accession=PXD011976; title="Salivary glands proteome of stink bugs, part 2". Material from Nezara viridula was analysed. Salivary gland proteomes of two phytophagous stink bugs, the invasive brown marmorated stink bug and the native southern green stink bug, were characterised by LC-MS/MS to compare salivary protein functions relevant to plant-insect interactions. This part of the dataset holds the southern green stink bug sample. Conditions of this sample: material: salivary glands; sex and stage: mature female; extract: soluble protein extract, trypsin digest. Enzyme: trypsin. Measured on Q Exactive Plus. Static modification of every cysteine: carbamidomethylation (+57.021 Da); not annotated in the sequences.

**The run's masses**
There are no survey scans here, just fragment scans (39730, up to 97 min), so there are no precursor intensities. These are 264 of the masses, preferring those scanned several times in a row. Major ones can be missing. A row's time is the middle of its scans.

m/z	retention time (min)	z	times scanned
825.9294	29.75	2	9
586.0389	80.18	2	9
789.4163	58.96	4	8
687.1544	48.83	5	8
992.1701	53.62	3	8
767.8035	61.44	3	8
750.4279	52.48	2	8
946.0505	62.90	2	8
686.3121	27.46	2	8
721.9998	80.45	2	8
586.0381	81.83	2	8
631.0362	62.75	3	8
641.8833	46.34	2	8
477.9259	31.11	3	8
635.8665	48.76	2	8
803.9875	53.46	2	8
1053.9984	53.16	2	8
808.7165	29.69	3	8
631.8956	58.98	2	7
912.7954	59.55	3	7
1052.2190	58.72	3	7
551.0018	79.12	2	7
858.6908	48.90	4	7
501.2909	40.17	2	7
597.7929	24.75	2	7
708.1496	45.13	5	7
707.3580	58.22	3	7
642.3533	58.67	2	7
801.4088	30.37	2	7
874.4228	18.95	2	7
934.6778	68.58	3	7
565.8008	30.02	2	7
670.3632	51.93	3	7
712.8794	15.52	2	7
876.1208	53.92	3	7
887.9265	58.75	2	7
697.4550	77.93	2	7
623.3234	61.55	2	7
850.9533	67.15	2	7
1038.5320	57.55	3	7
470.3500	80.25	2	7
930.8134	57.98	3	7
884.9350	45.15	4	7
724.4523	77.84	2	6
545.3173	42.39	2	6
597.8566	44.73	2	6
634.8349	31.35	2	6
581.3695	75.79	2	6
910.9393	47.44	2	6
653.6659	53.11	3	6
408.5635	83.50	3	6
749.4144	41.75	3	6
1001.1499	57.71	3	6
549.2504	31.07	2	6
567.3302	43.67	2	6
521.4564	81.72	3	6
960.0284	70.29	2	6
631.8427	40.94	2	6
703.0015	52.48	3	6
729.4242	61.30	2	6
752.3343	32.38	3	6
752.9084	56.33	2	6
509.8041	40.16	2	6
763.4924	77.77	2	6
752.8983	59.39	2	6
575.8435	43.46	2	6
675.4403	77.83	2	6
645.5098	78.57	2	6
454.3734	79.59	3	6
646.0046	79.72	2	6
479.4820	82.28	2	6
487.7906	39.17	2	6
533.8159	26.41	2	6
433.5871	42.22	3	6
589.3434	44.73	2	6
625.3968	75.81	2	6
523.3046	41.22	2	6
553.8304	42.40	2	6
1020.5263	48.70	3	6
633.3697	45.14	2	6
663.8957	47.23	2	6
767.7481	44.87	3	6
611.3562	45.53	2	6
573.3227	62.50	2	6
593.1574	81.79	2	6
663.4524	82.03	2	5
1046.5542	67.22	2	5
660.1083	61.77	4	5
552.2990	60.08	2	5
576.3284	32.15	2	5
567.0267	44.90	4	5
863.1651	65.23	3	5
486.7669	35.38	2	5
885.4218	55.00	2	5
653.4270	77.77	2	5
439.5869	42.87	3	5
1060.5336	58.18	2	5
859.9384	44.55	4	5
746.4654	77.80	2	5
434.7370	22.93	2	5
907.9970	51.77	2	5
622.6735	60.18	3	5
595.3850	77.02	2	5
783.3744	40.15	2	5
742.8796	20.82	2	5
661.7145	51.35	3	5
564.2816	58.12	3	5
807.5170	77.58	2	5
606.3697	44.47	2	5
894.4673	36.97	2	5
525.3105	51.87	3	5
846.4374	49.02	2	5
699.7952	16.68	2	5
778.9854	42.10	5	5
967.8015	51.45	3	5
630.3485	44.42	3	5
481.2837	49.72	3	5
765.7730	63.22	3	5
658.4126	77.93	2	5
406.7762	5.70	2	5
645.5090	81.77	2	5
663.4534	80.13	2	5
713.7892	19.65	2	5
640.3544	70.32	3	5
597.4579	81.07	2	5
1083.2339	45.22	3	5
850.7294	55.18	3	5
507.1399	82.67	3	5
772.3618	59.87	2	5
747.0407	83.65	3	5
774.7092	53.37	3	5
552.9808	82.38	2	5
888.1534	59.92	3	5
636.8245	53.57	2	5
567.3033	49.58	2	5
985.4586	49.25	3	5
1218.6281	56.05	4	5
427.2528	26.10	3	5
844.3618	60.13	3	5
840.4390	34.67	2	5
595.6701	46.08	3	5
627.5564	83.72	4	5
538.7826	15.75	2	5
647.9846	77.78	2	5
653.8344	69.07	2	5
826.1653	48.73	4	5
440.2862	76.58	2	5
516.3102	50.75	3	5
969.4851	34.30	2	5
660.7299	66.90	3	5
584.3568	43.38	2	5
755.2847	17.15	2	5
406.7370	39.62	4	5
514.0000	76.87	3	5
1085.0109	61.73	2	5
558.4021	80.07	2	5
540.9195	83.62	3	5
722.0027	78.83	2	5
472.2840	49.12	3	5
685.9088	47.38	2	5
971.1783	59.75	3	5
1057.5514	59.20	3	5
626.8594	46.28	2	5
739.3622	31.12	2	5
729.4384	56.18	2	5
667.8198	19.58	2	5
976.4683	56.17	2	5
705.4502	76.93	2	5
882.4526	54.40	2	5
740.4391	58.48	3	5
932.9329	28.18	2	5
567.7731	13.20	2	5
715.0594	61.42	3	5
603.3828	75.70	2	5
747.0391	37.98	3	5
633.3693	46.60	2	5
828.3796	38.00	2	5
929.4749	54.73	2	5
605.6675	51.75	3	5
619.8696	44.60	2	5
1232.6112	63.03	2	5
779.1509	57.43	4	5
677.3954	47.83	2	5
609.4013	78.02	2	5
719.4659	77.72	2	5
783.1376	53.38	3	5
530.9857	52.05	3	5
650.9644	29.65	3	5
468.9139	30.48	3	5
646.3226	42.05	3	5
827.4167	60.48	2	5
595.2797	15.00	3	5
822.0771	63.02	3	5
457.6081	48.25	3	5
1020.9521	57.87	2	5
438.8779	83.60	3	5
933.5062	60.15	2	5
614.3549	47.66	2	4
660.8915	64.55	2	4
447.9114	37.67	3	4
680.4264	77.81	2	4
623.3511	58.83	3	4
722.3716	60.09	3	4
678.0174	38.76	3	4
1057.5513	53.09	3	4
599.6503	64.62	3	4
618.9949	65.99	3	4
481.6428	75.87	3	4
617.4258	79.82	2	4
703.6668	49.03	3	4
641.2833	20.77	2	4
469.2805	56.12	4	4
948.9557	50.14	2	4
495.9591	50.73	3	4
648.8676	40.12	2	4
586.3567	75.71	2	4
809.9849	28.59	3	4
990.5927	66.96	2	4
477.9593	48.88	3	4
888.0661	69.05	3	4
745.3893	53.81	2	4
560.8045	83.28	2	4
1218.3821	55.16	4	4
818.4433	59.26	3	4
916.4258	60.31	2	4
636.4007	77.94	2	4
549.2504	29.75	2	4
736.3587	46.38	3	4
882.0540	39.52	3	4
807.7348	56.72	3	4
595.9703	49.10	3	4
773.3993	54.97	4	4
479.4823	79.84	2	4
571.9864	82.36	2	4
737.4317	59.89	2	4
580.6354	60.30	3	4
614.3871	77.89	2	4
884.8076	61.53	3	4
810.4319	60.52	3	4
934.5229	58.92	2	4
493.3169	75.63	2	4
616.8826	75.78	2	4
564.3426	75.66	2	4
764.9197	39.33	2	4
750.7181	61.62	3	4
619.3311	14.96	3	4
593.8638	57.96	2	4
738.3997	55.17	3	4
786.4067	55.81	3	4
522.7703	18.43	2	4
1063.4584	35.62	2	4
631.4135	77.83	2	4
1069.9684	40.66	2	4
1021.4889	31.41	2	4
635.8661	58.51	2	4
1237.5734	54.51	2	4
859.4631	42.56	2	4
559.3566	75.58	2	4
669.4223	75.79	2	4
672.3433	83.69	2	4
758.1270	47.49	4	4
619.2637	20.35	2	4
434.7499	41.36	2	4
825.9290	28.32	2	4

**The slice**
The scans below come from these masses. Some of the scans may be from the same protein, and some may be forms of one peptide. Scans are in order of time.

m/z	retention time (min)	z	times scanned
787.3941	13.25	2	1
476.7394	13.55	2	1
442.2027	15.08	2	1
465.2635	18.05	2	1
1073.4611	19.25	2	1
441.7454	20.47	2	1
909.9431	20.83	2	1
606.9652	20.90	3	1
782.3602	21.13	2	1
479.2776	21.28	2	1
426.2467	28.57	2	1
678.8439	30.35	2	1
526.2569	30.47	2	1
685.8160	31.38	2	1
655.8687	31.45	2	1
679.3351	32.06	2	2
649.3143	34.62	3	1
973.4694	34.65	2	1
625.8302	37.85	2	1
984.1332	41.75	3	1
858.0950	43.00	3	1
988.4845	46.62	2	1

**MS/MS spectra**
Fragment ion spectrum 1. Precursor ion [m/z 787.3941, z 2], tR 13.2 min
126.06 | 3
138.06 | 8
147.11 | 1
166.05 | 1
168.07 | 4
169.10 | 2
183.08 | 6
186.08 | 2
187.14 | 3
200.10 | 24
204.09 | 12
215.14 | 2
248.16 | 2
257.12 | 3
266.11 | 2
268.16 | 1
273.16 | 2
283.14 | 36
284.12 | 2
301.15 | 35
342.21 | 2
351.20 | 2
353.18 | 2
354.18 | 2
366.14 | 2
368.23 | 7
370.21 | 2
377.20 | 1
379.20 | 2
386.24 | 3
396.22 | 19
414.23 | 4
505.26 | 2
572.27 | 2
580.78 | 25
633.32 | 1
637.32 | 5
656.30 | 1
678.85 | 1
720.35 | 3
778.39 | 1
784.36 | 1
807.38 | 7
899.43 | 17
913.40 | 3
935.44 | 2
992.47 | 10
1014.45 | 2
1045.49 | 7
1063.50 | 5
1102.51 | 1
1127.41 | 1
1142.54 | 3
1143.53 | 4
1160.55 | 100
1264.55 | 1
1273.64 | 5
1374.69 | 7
Assignments: 147.11 is y1 +K, 248.16 is y2 +T, 377.20 is y3 +E, 505.26 is y4 +Q, 633.32 is y5 +Q, 720.35 is y6 +S, 807.38 is y7 +S, 935.44 is y8 +Q, 992.47 is y9 +G, 1063.50 is y10 +A, 1160.55 is y11 +P, 580.78 is y11^2, 1273.64 is y12 +L, 637.32 is y12^2, 1374.69 is y13 +T, 200.10 is b2 +AQ, 301.15 is b3 +T, 414.23 is b4 +L, 1045.49 is y10-18, 1142.54 is y11-18, 1143.53 is y11-17, 572.27 is y11-17^2, 678.85 is y13-18^2, 183.08 is b2-17, 283.14 is b3-18, 284.12 is b3-17, 396.22 is b4-18, 273.16 is a3, 386.24 is a4, 778.39 is precursor-18^2, 169.10 is int PA, 187.14 is int TL-28, 215.14 is int TL, 257.12 is int QQ, 354.18 is int PAGQ
Peptide call: AQTLPAGQSSQQETK - 99%
Protein: Spectrin beta chain (NEZAVI_LOCUS1496, A0A9P0E8D2)

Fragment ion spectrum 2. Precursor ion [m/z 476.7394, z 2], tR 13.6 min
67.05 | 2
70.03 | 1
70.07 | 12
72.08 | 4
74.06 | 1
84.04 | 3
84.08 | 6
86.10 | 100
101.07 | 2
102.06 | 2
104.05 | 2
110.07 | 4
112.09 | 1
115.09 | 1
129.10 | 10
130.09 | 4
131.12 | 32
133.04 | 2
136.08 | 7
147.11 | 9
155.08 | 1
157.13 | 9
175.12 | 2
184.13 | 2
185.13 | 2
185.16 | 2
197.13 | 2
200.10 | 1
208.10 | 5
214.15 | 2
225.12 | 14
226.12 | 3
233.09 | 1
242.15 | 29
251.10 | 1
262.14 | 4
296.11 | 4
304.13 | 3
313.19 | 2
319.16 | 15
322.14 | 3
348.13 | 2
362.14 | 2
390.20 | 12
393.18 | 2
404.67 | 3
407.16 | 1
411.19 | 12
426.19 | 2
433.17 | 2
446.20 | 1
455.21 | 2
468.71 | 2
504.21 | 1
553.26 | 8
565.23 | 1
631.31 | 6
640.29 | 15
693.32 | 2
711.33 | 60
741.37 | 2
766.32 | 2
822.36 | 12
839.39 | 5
Assignments: 147.11 is y1 +K, 262.14 is y2 +D, 319.16 is y3 +G, 390.20 is y4 +A, 553.26 is y5 +Y, 640.29 is y6 +S, 711.33 is y7 +A, 839.39 is y8 +Q, 242.15 is b2 +LQ, 313.19 is b3 +A, 129.10 is y1-18, 130.09 is y1-17, 693.32 is y7-18, 822.36 is y8-17, 411.19 is y8-18^2, 225.12 is b2-17, 214.15 is a2, 200.10 is int QA, 233.09 is int SY-18, 251.10 is int SY, 304.13 is int ASY-18, 322.14 is int ASY, 393.18 is int ASYA, 407.16 is int YAGD, 84.04 is imm. Q-17, 84.08 is imm. K-17, 86.10 is imm. L/I, 101.07 is imm. Q, 136.08 is imm. Y
Peptide call: LQASYAGDK - 99%
Protein: Spectrin beta chain (NEZAVI_LOCUS1496, A0A9P0E8D2)

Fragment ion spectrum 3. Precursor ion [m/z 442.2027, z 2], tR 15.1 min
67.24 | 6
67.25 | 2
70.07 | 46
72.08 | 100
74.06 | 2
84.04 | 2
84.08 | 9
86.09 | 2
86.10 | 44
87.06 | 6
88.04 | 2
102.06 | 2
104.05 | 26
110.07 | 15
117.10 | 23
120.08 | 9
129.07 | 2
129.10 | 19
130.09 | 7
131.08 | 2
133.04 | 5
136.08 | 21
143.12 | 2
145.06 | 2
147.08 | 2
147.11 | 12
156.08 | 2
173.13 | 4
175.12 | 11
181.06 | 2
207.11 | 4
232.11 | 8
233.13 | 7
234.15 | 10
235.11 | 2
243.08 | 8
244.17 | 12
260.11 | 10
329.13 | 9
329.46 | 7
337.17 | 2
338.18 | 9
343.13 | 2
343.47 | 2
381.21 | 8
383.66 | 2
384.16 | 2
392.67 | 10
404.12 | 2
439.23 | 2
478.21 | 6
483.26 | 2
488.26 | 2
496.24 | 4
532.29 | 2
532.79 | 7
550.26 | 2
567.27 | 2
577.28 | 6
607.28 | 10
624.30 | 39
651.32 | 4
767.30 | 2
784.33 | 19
Assignments: 147.11 is y1 +K, 234.15 is y2 +S, 381.21 is y3 +F, 496.24 is y4 +D, 567.27 is y5 +A, 624.30 is y6 +G, 784.33 is y7 +C, 392.67 is y7^2, 260.11 is b2 +VC, 129.10 is y1-18, 130.09 is y1-17, 607.28 is y6-17, 767.30 is y7-17, 383.66 is y7-18^2, 384.16 is y7-17^2, 232.11 is a2, 129.07 is int GA, 207.11 is int FS-28, 235.11 is int FS, 404.12 is int CGAD, 72.08 is imm. V, 84.08 is imm. K-17, 88.04 is imm. D, 120.08 is imm. F, 133.04 is imm. C(cam)
Peptide call: VCGADFSK - 99%
Protein: Xylulose kinase (NEZAVI_LOCUS9101, A0A9P0MR71)

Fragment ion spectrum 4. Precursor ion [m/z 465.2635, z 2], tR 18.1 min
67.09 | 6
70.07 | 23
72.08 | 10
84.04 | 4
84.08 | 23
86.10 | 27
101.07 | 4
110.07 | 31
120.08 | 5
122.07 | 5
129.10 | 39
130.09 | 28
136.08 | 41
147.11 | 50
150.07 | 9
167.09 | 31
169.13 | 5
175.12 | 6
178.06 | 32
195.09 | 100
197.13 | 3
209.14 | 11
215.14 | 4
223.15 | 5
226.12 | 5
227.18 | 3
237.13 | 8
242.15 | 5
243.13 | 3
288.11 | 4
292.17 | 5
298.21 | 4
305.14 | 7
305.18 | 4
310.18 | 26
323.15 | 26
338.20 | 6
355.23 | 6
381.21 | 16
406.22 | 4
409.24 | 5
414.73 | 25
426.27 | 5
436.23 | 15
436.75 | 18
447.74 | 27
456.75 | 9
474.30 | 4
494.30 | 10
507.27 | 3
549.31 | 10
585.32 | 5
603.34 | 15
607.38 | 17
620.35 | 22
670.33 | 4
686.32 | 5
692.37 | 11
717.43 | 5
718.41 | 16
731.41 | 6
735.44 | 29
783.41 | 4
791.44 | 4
Assignments: 147.11 is y1 +K, 310.18 is y2 +Y, 381.21 is y3 +A, 494.30 is y4 +L, 607.38 is y5 +L, 735.44 is y6 +Q, 436.75 is y7^2 +H, 195.09 is b2 +GH, 323.15 is b3 +Q, 436.23 is b4 +L, 549.31 is b5 +L, 620.35 is b6 +A, 783.41 is b7 +Y, 129.10 is y1-18, 130.09 is y1-17, 292.17 is y2-18, 718.41 is y6-17, 305.14 is b3-18, 167.09 is a2, 456.75 is precursor-17^2, 227.18 is int LL, 242.15 is int QL, 298.21 is int LLA, 355.23 is int QLL, 426.27 is int QLLA, 84.04 is imm. Q-17, 84.08 is imm. K-17, 86.10 is imm. L/I, 101.07 is imm. Q, 110.07 is imm. H, 136.08 is imm. Y
Peptide call: GHQLLAYK - 99%
Protein: Spectrin beta chain (NEZAVI_LOCUS1496, A0A9P0E8D2)

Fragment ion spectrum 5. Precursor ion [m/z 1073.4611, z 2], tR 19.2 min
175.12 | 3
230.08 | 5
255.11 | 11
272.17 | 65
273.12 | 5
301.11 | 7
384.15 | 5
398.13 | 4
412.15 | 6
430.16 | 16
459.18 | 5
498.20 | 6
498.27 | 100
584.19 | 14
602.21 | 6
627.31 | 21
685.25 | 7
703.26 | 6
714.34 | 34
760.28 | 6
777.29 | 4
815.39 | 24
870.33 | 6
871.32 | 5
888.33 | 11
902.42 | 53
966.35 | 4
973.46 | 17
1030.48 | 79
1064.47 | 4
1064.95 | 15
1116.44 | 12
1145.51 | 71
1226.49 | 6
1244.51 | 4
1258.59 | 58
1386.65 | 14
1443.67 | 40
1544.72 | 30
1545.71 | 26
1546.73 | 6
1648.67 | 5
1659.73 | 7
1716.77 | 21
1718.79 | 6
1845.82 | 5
Assignments: 175.12 is y1 +R, 272.17 is y2 +P, 498.27 is y4 +PE, 627.31 is y5 +E, 714.34 is y6 +S, 815.39 is y7 +T, 902.42 is y8 +S, 973.46 is y9 +A, 1030.48 is y10 +G, 1145.51 is y11 +N(deam), 1258.59 is y12 +L, 1386.65 is y13 +Q, 1443.67 is y14 +G, 1544.72 is y15 +T, 1659.73 is y16 +D, 1716.77 is y17 +G, 1845.82 is y18 +E, 230.08 is b3 +GDG, 301.11 is b4 +A, 430.16 is b5 +E, 602.21 is b7 +GD, 703.26 is b8 +T, 760.28 is b9 +G, 888.33 is b10 +Q, 1116.44 is b12 +LN(deam), 1244.51 is b14 +GA, 1648.67 is b18, 412.15 is b5-18, 584.19 is b7-18, 685.25 is b8-18, 870.33 is b10-18, 871.32 is b10-17, 1226.49 is b14-18, 273.12 is a4, 1064.47 is precursor-18^2, 1064.95 is precursor-17^2
Peptide call: GDGAEGDTGQLN(deam)GASTSEPEPR - 99%
Protein: Spectrin beta chain (NEZAVI_LOCUS1496, A0A9P0E8D2)

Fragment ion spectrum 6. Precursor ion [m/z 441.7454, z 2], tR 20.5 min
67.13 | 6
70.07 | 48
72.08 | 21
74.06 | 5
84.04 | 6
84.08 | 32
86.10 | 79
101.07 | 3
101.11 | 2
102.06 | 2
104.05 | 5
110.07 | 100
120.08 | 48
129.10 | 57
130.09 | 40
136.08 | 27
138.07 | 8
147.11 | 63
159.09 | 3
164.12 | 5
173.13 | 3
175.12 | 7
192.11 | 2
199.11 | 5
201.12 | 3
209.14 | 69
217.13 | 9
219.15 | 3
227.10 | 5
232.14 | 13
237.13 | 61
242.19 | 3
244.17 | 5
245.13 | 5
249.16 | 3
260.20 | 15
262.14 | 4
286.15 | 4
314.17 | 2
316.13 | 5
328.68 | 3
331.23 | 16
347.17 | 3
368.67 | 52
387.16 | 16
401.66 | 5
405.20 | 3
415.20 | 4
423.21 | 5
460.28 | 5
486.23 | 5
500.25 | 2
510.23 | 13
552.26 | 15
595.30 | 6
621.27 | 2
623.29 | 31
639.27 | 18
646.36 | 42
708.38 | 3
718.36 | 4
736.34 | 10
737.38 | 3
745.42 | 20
Assignments: 147.11 is y1 +K, 260.20 is y2 +L, 331.23 is y3 +A, 460.28 is y4 +E, 646.36 is y5 +W, 745.42 is y6 +V, 237.13 is b2 +HV, 423.21 is b3 +W, 552.26 is b4 +E, 623.29 is b5 +A, 129.10 is y1-18, 130.09 is y1-17, 242.19 is y2-18, 405.20 is b3-18, 209.14 is a2, 595.30 is a5, 286.15 is int VW, 314.17 is int EAL, 316.13 is int WE, 387.16 is int WEA, 415.20 is int VWE, 486.23 is int VWEA, 500.25 is int WEAL, 72.08 is imm. V, 84.04 is imm. E-18, 84.08 is imm. K-17, 86.10 is imm. L/I, 101.11 is imm. K, 102.06 is imm. E, 110.07 is imm. H, 159.09 is imm. W
Peptide call: HVWEALK - 99%
Protein: Spectrin beta chain (NEZAVI_LOCUS1496, A0A9P0E8D2)

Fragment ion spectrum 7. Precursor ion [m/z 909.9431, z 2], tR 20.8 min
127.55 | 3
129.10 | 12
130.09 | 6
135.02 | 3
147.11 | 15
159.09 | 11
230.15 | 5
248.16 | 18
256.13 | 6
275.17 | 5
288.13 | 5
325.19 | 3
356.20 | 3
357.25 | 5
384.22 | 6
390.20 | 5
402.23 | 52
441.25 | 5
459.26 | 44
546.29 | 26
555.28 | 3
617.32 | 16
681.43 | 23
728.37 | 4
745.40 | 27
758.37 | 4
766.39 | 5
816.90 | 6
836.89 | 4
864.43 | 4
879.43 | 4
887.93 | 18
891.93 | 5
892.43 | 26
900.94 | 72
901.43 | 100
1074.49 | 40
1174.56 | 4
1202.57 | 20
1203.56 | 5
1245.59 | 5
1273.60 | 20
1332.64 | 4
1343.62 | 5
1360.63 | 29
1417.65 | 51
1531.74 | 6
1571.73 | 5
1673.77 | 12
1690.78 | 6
Assignments: 147.11 is y1 +K, 248.16 is y2 +T, 402.23 is y4 +PG, 459.26 is y5 +G, 546.29 is y6 +S, 617.32 is y7 +A, 1074.49 is y11, 1531.74 is y15, 766.39 is y15^2, 816.90 is y16^2 +T, 288.13 is b2 +WT, 745.40 is b6, 1202.57 is b10, 1273.60 is b11 +A, 1360.63 is b12 +S, 1417.65 is b13 +G, 1571.73 is b15 +PG, 836.89 is b16^2 +T, 129.10 is y1-18, 130.09 is y1-17, 230.15 is y2-18, 384.22 is y4-18, 441.25 is y5-18, 728.37 is b6-17, 1343.62 is b12-17, 1332.64 is a12, 900.94 is precursor-18^2, 901.43 is precursor-17^2, 256.13 is int PGT, 159.09 is imm. W
Peptide call: WTSTLRPACEASGPGTK - 99%
Protein: Spectrin beta chain (NEZAVI_LOCUS1496, A0A9P0E8D2)

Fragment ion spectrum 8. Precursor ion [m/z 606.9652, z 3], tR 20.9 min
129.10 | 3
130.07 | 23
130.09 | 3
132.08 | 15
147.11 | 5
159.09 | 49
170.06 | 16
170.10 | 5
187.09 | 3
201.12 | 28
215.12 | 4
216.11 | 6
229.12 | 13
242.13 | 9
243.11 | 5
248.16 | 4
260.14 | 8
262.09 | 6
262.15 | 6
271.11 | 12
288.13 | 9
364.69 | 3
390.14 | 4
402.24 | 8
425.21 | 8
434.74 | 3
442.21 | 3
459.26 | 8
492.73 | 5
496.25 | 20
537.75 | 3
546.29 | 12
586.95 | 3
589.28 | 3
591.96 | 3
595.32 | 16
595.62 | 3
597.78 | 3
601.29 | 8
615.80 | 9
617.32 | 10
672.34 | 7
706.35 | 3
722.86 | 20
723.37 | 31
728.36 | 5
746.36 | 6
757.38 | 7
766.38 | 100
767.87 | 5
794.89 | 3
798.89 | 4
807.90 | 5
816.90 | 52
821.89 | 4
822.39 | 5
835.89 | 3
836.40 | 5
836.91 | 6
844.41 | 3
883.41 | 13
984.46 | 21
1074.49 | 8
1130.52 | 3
Same neutral mass as scan 7, in a different charge state and at about the same time. Shared peaks include that scan's y2, y4, y5, y6, y7, y11, y15^2 and y16^2.
Assignments: 147.11 is y1 +K, 248.16 is y2 +T, 402.24 is y4 +PG, 459.26 is y5 +G, 546.29 is y6 +S, 617.32 is y7 +A, 746.36 is y8 +E, 1074.49 is y11 +PAC, 537.75 is y11^2, 615.80 is y12^2 +R, 672.34 is y13^2 +L, 722.86 is y14^2 +T, 766.38 is y15^2 +S, 816.90 is y16^2 +T, 288.13 is b2 +WT, 129.10 is y1-18, 130.09 is y1-17, 757.38 is y15-18^2, 807.90 is y16-18^2, 728.36 is b6-17, 364.69 is b6-17^2, 260.14 is a2, 601.29 is precursor-17^3, 159.09 is imm. W, 723.37 is y14^2 13C
Peptide call: WTSTLRPACEASGPGTK - 99%
Protein: Spectrin beta chain (NEZAVI_LOCUS1496, A0A9P0E8D2)
Likely interfering peptide: DITCQVAYSR/2 at m/z 606.79, with 229.12 is b2, 262.15 is y2, 425.21 is y3, 496.25 is y4, 595.32 is y5, 883.41 is y7, 984.46 is y8

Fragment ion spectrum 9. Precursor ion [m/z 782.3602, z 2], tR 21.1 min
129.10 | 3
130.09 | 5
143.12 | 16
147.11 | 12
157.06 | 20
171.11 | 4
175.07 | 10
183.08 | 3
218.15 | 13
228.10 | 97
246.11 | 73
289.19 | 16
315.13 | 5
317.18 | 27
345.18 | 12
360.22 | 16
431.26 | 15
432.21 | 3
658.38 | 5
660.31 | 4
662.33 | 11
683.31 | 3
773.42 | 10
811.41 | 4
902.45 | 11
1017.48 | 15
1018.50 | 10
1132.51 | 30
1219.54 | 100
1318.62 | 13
Assignments: 147.11 is y1 +K, 218.15 is y2 +A, 289.19 is y3 +A, 360.22 is y4 +A, 431.26 is y5 +A, 658.38 is y7 +NL, 773.42 is y8 +D, 902.45 is y9 +E, 1017.48 is y10 +D, 1132.51 is y11 +D, 1219.54 is y12 +S, 1318.62 is y13 +V, 175.07 is b2 +SS, 246.11 is b3 +A, 345.18 is b4 +V, 432.21 is b5 +S, 129.10 is y1-18, 130.09 is y1-17, 157.06 is b2-18, 228.10 is b3-18, 317.18 is a4, 143.12 is int AV-28, 171.11 is int AV
Peptide call: SSAVSDDEDNLAAAAK - 99%
Protein: Spectrin beta chain (NEZAVI_LOCUS1496, A0A9P0E8D2)

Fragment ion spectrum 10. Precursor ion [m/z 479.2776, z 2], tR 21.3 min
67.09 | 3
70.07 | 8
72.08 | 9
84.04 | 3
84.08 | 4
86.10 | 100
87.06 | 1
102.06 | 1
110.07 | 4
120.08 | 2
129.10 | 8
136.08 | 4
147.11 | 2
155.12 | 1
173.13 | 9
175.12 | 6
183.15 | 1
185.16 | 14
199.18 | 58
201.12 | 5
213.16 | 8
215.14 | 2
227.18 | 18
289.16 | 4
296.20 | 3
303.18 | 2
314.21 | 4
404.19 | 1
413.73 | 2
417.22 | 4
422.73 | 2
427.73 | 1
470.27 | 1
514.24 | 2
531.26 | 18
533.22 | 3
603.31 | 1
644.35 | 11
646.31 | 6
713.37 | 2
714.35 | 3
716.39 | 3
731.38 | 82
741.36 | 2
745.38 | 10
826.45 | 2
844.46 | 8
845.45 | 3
Assignments: 175.12 is y1 +R, 303.18 is y2 +Q, 417.22 is y3 +N, 531.26 is y4 +N, 644.35 is y5 +L, 731.38 is y6 +S, 844.46 is y7 +L, 422.73 is y7^2, 227.18 is b2 +LL, 314.21 is b3 +S, 514.24 is y4-17, 713.37 is y6-18, 714.35 is y6-17, 826.45 is y7-18, 413.73 is y7-18^2, 296.20 is b3-18, 199.18 is a2, 470.27 is precursor-18^2, 173.13 is int LS-28, 201.12 is int LS, 84.04 is imm. Q-17, 86.10 is imm. L/I, 87.06 is imm. N
Peptide call: LLSLNNQR - 99%
Protein: Spectrin beta chain (NEZAVI_LOCUS1496, A0A9P0E8D2)

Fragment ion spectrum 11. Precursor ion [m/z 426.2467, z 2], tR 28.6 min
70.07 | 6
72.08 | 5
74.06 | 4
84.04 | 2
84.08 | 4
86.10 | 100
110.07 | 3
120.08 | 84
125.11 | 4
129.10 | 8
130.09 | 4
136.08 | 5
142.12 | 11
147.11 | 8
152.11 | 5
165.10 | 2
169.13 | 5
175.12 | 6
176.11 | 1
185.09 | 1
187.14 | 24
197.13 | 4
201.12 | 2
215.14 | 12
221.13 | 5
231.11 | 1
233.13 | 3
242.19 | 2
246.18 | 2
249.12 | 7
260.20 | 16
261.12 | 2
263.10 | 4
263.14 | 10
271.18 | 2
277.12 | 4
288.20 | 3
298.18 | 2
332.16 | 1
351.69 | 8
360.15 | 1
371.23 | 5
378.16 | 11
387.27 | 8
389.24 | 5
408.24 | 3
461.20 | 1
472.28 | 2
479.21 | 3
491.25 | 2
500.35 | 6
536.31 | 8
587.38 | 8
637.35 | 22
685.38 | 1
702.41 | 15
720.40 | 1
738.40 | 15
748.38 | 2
Assignments: 147.11 is y1 +K, 260.20 is y2 +L, 389.24 is y3 +E, 536.31 is y4 +F, 637.35 is y5 +T, 738.40 is y6 +T, 215.14 is b2 +LT, 129.10 is y1-18, 130.09 is y1-17, 242.19 is y2-18, 371.23 is y3-18, 720.40 is y6-18, 197.13 is b2-18, 298.18 is b3-18, 187.14 is a2, 221.13 is int TF-28, 231.11 is int TF-18, 249.12 is int TF, 277.12 is int FE, 360.15 is int TFE-18, 378.16 is int TFE, 479.21 is int TTFE, 491.25 is int TFEL, 74.06 is imm. T, 84.04 is imm. E-18, 84.08 is imm. K-17, 86.10 is imm. L/I, 120.08 is imm. F
Peptide call: LTTFELK - 99%
Protein: Spectrin beta chain (NEZAVI_LOCUS1496, A0A9P0E8D2)

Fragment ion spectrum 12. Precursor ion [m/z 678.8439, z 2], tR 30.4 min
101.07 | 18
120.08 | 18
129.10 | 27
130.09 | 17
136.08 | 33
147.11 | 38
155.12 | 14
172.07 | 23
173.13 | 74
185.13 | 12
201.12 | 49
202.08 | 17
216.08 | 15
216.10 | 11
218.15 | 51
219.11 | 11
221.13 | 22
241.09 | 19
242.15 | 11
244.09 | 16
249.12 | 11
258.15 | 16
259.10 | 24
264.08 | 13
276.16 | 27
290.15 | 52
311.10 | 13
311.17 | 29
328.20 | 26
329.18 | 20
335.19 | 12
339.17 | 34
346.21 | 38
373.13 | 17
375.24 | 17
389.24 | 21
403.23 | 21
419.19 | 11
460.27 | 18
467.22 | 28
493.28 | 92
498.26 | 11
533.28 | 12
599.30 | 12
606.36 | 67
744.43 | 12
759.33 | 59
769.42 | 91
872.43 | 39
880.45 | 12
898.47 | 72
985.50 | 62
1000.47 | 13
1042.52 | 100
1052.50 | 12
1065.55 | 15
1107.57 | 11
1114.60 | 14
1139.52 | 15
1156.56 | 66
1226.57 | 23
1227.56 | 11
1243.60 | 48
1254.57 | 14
Assignments: 147.11 is y1 +K, 218.15 is y2 +A, 346.21 is y3 +Q, 493.28 is y4 +F, 606.36 is y5 +L, 769.42 is y6 +Y, 898.47 is y7 +E, 985.50 is y8 +S, 1042.52 is y9 +G, 1156.56 is y10 +N, 1243.60 is y11 +S, 201.12 is b2 +LS, 129.10 is y1-18, 130.09 is y1-17, 328.20 is y3-18, 329.18 is y3-17, 1226.57 is y11-17, 173.13 is a2, 172.07 is int NG, 202.08 is int SN, 241.09 is int SNG-18, 259.10 is int SNG, 101.07 is imm. Q, 120.08 is imm. F, 136.08 is imm. Y
Peptide call: LSNGSEYLFQAK - 99%
Protein: Spectrin beta chain (NEZAVI_LOCUS1496, A0A9P0E8D2)

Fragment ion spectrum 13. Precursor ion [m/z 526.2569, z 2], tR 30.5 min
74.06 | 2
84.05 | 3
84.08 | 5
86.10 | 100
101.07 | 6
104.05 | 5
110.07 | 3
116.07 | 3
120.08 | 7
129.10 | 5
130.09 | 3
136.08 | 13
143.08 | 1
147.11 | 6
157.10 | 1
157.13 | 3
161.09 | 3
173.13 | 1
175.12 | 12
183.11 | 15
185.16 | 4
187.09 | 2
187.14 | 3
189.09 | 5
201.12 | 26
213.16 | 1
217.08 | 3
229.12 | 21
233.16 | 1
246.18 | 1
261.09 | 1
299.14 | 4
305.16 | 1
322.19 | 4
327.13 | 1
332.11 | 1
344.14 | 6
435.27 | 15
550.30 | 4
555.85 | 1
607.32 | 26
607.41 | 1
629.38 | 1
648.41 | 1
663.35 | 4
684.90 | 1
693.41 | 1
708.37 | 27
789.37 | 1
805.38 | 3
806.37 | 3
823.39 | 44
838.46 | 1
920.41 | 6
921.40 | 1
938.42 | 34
Assignments: 175.12 is y1 +R, 322.19 is y2 +F, 435.27 is y3 +L, 550.30 is y4 +D, 607.32 is y5 +G, 708.37 is y6 +T, 823.39 is y7 +D, 938.42 is y8 +D, 229.12 is b2 +LD, 344.14 is b3 +D, 305.16 is y2-17, 805.38 is y7-18, 806.37 is y7-17, 920.41 is y8-18, 201.12 is a2, 189.09 is int DT-28, 217.08 is int DT, 332.11 is int DDT, 74.06 is imm. T, 86.10 is imm. L/I, 120.08 is imm. F
Peptide call: LDDTGDLFR - 99%
Protein: Spectrin beta chain (NEZAVI_LOCUS1496, A0A9P0E8D2)

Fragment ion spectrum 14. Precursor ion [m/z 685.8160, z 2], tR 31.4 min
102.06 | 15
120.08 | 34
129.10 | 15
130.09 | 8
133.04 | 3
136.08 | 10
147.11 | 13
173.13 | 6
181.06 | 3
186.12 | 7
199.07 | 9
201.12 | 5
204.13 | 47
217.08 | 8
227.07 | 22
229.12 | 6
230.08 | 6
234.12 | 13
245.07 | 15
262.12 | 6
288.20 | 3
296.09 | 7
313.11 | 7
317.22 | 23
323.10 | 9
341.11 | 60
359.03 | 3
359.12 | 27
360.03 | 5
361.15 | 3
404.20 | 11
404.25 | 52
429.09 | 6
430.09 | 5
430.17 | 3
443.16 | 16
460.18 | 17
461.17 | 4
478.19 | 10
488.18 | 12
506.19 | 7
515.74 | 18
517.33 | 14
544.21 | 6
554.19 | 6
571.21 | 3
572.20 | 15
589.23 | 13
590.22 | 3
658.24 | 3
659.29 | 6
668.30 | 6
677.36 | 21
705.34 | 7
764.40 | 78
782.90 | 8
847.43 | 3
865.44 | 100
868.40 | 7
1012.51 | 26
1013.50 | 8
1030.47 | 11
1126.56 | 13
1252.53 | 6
Assignments: 147.11 is y1 +K, 204.13 is y2 +G, 317.22 is y3 +L, 404.25 is y4 +S, 517.33 is y5 +I, 677.36 is y6 +C, 764.40 is y7 +S, 865.44 is y8 +T, 1012.51 is y9 +F, 1126.56 is y10 +N, 245.07 is b2 +ED, 359.12 is b3 +N, 506.19 is b4 +F, 129.10 is y1-18, 130.09 is y1-17, 186.12 is y2-18, 847.43 is y8-18, 227.07 is b2-18, 341.11 is b3-18, 488.18 is b4-18, 589.23 is b5-18, 102.06 is a1, 217.08 is a2, 478.19 is a4, 173.13 is int IS-28, 201.12 is int IS, 230.08 is int DN, 234.12 is int NF-28, 262.12 is int NF, 361.15 is int SCI, 120.08 is imm. F, 133.04 is imm. C(cam)
Peptide call: EDNFTSCISLGK - 99%
Protein: Spectrin beta chain (NEZAVI_LOCUS1496, A0A9P0E8D2)

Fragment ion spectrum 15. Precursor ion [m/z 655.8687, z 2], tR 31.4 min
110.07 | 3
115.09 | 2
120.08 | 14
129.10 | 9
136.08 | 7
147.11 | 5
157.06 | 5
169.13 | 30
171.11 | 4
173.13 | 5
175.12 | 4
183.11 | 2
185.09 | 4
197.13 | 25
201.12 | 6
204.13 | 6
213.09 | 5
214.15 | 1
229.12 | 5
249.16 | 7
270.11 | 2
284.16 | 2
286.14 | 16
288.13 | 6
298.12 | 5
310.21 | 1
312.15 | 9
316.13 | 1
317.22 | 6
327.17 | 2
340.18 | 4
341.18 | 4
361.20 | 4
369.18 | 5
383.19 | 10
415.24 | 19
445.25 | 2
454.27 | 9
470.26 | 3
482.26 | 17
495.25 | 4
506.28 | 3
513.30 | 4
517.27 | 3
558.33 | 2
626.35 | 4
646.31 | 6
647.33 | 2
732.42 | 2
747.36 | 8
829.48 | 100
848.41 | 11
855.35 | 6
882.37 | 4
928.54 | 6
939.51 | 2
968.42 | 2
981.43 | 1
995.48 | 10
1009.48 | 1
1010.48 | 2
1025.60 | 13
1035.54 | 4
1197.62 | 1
Assignments: 147.11 is y1 +K, 204.13 is y2 +G, 317.22 is y3 +L, 732.42 is y7, 829.48 is y8 +P, 415.24 is y8^2, 928.54 is y9 +V, 1025.60 is y10 +P, 513.30 is y10^2, 171.11 is b2 +LG, 286.14 is b3 +D, 383.19 is b4 +P, 482.26 is b5 +V, 129.10 is y1-18, 454.27 is a5, 169.13 is int PV-28, 185.09 is int PS, 197.13 is int PV, 213.09 is int DP, 270.11 is int GDP, 284.16 is int VPS, 312.15 is int DPV, 369.18 is int GDPV, 495.25 is int PVPSN, 626.35 is int PSNTIL
Peptide call: LGDPVPSNTILGK - 99%
Protein: Xylulose kinase (NEZAVI_LOCUS9101, A0A9P0MR71)

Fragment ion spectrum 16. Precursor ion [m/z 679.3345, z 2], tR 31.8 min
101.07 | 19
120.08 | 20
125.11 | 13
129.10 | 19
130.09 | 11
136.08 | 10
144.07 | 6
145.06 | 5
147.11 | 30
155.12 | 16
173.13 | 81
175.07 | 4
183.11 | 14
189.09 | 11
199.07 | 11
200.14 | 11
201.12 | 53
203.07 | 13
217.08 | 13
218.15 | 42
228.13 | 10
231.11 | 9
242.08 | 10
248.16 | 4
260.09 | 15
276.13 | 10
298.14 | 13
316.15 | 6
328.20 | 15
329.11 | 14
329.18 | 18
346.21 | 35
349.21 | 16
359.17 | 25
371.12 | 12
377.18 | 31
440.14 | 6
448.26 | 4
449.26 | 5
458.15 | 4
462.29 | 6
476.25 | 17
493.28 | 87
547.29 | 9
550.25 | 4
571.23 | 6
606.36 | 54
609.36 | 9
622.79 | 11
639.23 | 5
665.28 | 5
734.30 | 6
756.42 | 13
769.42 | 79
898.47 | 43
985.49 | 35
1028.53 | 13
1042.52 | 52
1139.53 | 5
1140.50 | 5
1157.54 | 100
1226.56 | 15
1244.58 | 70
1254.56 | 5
Relative to scan 12, the neutral mass is about 0.98 Da heavier. Recurring here: scan 12's y2, y3, y4, y5, y6, y7, y8 and y9. Shifted by that mass: scan 12's y10 to 1157.54, y11 to 1244.58.
Assignments: 147.11 is y1 +K, 218.15 is y2 +A, 346.21 is y3 +Q, 493.28 is y4 +F, 606.36 is y5 +L, 769.42 is y6 +Y, 898.47 is y7 +E, 985.49 is y8 +S, 1042.52 is y9 +G, 1157.54 is y10 +N(deam), 1244.58 is y11 +S, 622.79 is y11^2, 201.12 is b2 +LS, 316.15 is b3 +N(deam), 129.10 is y1-18, 130.09 is y1-17, 200.14 is y2-18, 328.20 is y3-18, 329.18 is y3-17, 476.25 is y4-17, 1139.53 is y10-18, 1226.56 is y11-18, 183.11 is b2-18, 298.14 is b3-18, 571.23 is b6-18, 734.30 is b7-18, 173.13 is a2, 145.06 is int GS, 175.07 is int SN(deam)-28, 189.09 is int SE-28, 199.07 is int SE-18, 203.07 is int SN(deam), 217.08 is int SE, 242.08 is int SN(deam)G-18, 260.09 is int SN(deam)G, 276.13 is int FQ, 101.07 is imm. Q, 120.08 is imm. F, 136.08 is imm. Y
Peptide call: LSN(deam)GSEYLFQAK - 99%
Protein: Spectrin beta chain (NEZAVI_LOCUS1496, A0A9P0E8D2)

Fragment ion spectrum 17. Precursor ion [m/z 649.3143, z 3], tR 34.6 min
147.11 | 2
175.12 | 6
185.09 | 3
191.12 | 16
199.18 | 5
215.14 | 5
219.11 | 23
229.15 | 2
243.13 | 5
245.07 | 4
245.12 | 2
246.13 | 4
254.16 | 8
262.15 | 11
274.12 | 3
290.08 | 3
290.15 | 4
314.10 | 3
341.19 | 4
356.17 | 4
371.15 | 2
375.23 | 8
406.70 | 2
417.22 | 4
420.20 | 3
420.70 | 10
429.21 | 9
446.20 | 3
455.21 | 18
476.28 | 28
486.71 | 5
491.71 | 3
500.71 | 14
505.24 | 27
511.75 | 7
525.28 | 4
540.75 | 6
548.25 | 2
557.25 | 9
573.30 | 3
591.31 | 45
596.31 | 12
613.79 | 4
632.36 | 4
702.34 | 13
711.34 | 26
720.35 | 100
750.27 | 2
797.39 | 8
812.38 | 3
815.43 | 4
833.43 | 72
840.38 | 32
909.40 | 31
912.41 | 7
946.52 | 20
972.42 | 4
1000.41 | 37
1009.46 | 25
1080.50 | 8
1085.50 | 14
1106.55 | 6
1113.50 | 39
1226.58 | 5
Assignments: 175.12 is y1 +R, 262.15 is y2 +S, 375.23 is y3 +L, 476.28 is y4 +T, 591.31 is y5 +D, 720.35 is y6 +E, 833.43 is y7 +I, 417.22 is y7^2, 946.52 is y8 +L, 1106.55 is y9 +C, 254.16 is b2 +RP, 341.19 is b3 +S, 525.28 is b5 +PS, 596.31 is b6 +A, 711.34 is b7 +D, 356.17 is b7^2, 840.38 is b8 +E, 420.70 is b8^2, 1000.41 is b9 +C, 500.71 is b9^2, 1113.50 is b10 +L, 557.25 is b10^2, 1226.58 is b11 +I, 613.79 is b11^2, 245.12 is y2-17, 573.30 is y5-18, 702.34 is y6-18, 815.43 is y7-18, 290.15 is b6-17^2, 491.71 is b9-18^2, 548.25 is b10-18^2, 972.42 is a9, 1085.50 is a10, 185.09 is int PS, 215.14 is int TL, 243.13 is int IE, 245.07 is int DE, 246.13 is int CL-28, 274.12 is int CL, 290.08 is int EC, 371.15 is int PSAD
Peptide call: RPSPSADECLIEDTLSR - 99%
Protein: Spectrin beta chain (NEZAVI_LOCUS1496, A0A9P0E8D2)

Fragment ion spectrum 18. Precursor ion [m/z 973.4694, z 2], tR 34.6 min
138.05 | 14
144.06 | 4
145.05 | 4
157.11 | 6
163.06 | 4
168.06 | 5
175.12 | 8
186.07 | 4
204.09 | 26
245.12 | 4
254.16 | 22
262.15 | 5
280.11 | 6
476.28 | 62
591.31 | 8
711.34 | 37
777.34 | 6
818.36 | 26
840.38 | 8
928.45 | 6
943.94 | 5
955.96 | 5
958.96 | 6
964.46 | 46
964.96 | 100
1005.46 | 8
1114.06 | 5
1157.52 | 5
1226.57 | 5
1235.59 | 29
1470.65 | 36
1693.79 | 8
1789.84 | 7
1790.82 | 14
The same neutral mass as scan 17, in a different charge state and at about the same time. The peaks in common include scan 17's b2, b7, b8, b11, y1, y2, y4 and y5.
Assignments: 175.12 is y1 +R, 262.15 is y2 +S, 476.28 is y4 +TL, 591.31 is y5 +D, 1235.59 is y10, 1789.84 is y16, 254.16 is b2 +RP, 711.34 is b7, 840.38 is b8 +E, 1226.57 is b11 +CLI, 1470.65 is b13 +ED, 157.11 is y1-18, 245.12 is y2-17, 777.34 is b14-18^2, 964.46 is precursor-18^2, 964.96 is precursor-17^2
Peptide call: RPSPSADECLIEDTLSR - 99%
Protein: Spectrin beta chain (NEZAVI_LOCUS1496, A0A9P0E8D2)

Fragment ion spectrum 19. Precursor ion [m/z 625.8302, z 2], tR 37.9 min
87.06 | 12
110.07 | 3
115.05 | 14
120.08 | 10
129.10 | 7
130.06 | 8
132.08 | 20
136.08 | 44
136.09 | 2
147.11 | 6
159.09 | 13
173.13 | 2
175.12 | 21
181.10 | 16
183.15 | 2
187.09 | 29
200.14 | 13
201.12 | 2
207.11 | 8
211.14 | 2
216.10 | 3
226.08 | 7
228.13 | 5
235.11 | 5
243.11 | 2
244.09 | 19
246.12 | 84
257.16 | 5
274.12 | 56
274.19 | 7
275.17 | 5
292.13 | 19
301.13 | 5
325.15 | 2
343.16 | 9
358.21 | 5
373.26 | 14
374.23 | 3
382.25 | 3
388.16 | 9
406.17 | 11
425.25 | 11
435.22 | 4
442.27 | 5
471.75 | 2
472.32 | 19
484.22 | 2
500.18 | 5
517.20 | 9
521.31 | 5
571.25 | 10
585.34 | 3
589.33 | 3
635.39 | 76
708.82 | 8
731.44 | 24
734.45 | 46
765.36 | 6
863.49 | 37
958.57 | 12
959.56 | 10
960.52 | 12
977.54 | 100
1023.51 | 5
Assignments: 175.12 is y1 +R, 274.19 is y2 +V, 373.26 is y3 +V, 472.32 is y4 +V, 635.39 is y5 +Y, 734.45 is y6 +V, 863.49 is y7 +E, 977.54 is y8 +N, 274.12 is b2 +SW, 388.16 is b3 +N, 517.20 is b4 +E, 257.16 is y2-17, 960.52 is y8-17, 500.18 is b4-17, 246.12 is a2, 216.10 is int NE-28, 226.08 is int NE-18, 244.09 is int NE, 301.13 is int WN, 325.15 is int NEV-18, 343.16 is int NEV, 87.06 is imm. N, 136.08 is imm. Y, 159.09 is imm. W
Peptide call: SWNEVYVVVR - 99%
Protein: Spectrin beta chain (NEZAVI_LOCUS1496, A0A9P0E8D2)
Likely interfering peptide: YQNLPLFVQK/2 at m/z 625.35, with 147.11 is y1, 275.17 is y2, 292.13 is b2, 406.17 is b3, 521.31 is y4, 731.44 is y6, 958.57 is y8

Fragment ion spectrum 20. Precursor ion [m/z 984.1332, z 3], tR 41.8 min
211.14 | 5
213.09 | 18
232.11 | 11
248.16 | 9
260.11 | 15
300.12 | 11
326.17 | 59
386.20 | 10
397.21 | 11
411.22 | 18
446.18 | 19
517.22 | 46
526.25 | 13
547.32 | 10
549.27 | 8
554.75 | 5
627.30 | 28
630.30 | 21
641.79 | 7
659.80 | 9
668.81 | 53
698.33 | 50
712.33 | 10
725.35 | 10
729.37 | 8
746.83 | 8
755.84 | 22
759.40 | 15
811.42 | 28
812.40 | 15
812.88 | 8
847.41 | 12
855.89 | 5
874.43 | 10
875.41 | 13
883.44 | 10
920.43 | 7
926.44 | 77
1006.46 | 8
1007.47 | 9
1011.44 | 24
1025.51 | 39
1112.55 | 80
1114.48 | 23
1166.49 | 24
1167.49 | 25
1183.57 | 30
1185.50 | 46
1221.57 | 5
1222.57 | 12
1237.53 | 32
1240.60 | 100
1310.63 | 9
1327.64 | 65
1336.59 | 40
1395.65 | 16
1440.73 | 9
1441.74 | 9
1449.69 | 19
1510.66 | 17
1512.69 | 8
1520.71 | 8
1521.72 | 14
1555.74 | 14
Assignments: 248.16 is y2 +TK, 411.22 is y3 +Y, 526.25 is y4 +D, 627.30 is y5 +T, 698.33 is y6 +A, 811.42 is y7 +I, 926.44 is y8 +D, 1025.51 is y9 +V, 1112.55 is y10 +S, 1183.57 is y11 +A, 1240.60 is y12 +G, 1327.64 is y13 +S, 1440.73 is y14 +L, 1555.74 is y15 +D, 883.44 is y17^2 +PI, 1114.48 is b10, 1185.50 is b11 +A, 641.79 is b12^2 +P, 1395.65 is b13 +I, 1510.66 is b14 +D, 755.84 is b14^2, 855.89 is b16^2 +LS, 397.21 is y7-18^2, 1222.57 is y12-18, 1310.63 is y13-17, 874.43 is y17-18^2, 1167.49 is b11-18, 746.83 is b14-18^2, 875.41 is b17-18^2, 211.14 is int PI, 213.09 is int PD, 300.12 is int SPD, 326.17 is int PID, 386.20 is int KGEA, 1441.74 is y14 13C
Peptide call: SSPDSYYKGEAPIDLSGASVDIATDYTK - 99%
Protein: Spectrin beta chain (NEZAVI_LOCUS1496, A0A9P0E8D2)

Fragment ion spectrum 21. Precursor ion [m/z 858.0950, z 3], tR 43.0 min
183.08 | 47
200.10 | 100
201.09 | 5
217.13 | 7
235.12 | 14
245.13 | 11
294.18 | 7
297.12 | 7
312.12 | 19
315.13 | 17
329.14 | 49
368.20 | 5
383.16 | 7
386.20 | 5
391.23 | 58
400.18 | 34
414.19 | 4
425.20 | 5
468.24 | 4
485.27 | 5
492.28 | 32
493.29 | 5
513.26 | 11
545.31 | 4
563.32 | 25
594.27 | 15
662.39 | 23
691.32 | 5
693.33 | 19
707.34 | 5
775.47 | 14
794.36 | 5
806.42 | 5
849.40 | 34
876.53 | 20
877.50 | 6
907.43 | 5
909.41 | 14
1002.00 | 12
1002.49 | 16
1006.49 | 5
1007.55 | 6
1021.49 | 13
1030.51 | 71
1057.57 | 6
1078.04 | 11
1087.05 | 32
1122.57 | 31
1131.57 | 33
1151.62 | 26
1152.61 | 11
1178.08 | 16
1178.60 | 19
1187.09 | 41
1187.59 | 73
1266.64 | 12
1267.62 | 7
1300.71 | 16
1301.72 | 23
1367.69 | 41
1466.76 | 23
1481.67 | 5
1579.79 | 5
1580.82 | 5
Assignments: 294.18 is y2 +FK, 391.23 is y3 +P, 492.28 is y4 +T, 563.32 is y5 +A, 662.39 is y6 +V, 775.47 is y7 +L, 1007.55 is y9 +MT, 1151.62 is y11 +GS, 1266.64 is y12 +D, 1367.69 is y13 +T, 1466.76 is y14 +V, 1002.00 is y20^2, 1030.51 is y21^2 +G, 1087.05 is y22^2 +L, 1122.57 is y23^2 +A, 1187.09 is y24^2 +E, 200.10 is b2 +AQ, 329.14 is b3 +E, 400.18 is b4 +A, 513.26 is b5 +L, 545.31 is y5-18, 1021.49 is y21-18^2, 1078.04 is y22-18^2, 1178.08 is y24-18^2, 183.08 is b2-17, 312.12 is b3-17, 383.16 is b4-17, 1187.59 is b13-18, 485.27 is a5, 201.09 is int EA, 217.13 is int PF-28, 245.13 is int PF, 1002.49 is y20^2 13C
Peptide call: AQEALGGGGDHLVTDGSMTLVATPFK - 99%
Protein: Xylulose kinase (NEZAVI_LOCUS9101, A0A9P0MR71)

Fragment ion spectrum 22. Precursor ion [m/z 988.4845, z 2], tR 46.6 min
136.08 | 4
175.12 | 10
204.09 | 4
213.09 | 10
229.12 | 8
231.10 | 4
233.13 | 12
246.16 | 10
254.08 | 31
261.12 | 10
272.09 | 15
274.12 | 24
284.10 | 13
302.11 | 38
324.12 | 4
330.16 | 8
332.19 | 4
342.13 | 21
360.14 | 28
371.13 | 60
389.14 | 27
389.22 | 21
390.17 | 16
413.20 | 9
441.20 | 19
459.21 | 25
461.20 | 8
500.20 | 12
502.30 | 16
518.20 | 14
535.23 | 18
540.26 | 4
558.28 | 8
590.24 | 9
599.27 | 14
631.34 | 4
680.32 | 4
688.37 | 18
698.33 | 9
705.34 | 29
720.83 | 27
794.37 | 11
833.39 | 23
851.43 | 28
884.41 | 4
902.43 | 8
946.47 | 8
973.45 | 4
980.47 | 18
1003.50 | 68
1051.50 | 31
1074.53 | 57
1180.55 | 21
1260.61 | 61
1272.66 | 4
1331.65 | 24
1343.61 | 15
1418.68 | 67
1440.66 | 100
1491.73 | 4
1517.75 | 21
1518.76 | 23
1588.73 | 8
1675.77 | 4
Assignments: 175.12 is y1 +R, 246.16 is y2 +A, 535.23 is y4 +CE, 705.34 is y6 +GL, 833.39 is y7 +Q, 946.47 is y8 +L, 1003.50 is y9 +G, 1074.53 is y10 +A, 1260.61 is y11 +W, 1331.65 is y12 +A, 1418.68 is y13 +S, 1517.75 is y14 +V, 231.10 is b2 +ET, 360.14 is b3 +E, 459.21 is b4 +V, 558.28 is b5 +V, 902.43 is b8 +SAW, 973.45 is b9 +A, 518.20 is y4-17, 213.09 is b2-18, 342.13 is b3-18, 441.20 is b4-18, 540.26 is b5-18, 698.33 is b7-18, 884.41 is b8-18, 229.12 is int EV, 330.16 is int TEV, 1518.76 is y14 13C
Peptide call: ETEVVSAWAGLQGLCEAR - 99%
Protein: Spectrin beta chain (NEZAVI_LOCUS1496, A0A9P0E8D2)

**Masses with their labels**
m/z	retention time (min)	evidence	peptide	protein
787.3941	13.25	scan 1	AQTLPAGQSSQQETK	Spectrin beta chain (A0A9P0E8D2)
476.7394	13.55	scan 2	LQASYAGDK	Spectrin beta chain (A0A9P0E8D2)
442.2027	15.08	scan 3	VCGADFSK	Xylulose kinase (A0A9P0MR71)
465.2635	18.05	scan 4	GHQLLAYK	Spectrin beta chain (A0A9P0E8D2)
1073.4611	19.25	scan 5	GDGAEGDTGQLN(deam)GASTSEPEPR	Spectrin beta chain (A0A9P0E8D2)
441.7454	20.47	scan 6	HVWEALK	Spectrin beta chain (A0A9P0E8D2)
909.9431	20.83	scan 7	WTSTLRPACEASGPGTK	Spectrin beta chain (A0A9P0E8D2)
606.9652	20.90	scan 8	WTSTLRPACEASGPGTK	Spectrin beta chain (A0A9P0E8D2)
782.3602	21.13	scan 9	SSAVSDDEDNLAAAAK	Spectrin beta chain (A0A9P0E8D2)
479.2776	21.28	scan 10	LLSLNNQR	Spectrin beta chain (A0A9P0E8D2)
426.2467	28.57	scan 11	LTTFELK	Spectrin beta chain (A0A9P0E8D2)
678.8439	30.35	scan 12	LSNGSEYLFQAK	Spectrin beta chain (A0A9P0E8D2)
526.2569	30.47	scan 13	LDDTGDLFR	Spectrin beta chain (A0A9P0E8D2)
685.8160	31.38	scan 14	EDNFTSCISLGK	Spectrin beta chain (A0A9P0E8D2)
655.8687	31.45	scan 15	LGDPVPSNTILGK	Xylulose kinase (A0A9P0MR71)
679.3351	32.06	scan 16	LSN(deam)GSEYLFQAK	Spectrin beta chain (A0A9P0E8D2)
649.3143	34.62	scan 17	RPSPSADECLIEDTLSR	Spectrin beta chain (A0A9P0E8D2)
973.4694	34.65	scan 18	RPSPSADECLIEDTLSR	Spectrin beta chain (A0A9P0E8D2)
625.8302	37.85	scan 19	SWNEVYVVVR	Spectrin beta chain (A0A9P0E8D2)
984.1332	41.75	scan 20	SSPDSYYKGEAPIDLSGASVDIATDYTK	Spectrin beta chain (A0A9P0E8D2)
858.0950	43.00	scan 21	AQEALGGGGDHLVTDGSMTLVATPFK	Xylulose kinase (A0A9P0MR71)
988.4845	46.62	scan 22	ETEVVSAWAGLQGLCEAR	Spectrin beta chain (A0A9P0E8D2)

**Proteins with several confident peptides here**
- Scans 1, 2, 4, 5, 6, 7, 8, 9, 10, 11, 12, 13, 14, 16, 17, 18, 19, 20 and 22: 16 peptides of Spectrin beta chain (NEZAVI_LOCUS1496, A0A9P0E8D2). These scans cover residues 1869-1877, 1885-1902, 1906-1914, 1963-1974, 1991-1998, 2078-2084, 2120-2141, 2216-2248, 2250-2256, 2262-2279, 2286-2313, 2322-2333 and 2341-2372 of its 2382 residues.
- Scans 3, 15 and 21: 3 peptides of Xylulose kinase (NEZAVI_LOCUS9101, A0A9P0MR71). These scans cover residues 72-79, 236-248 and 469-494 of its 519 residues.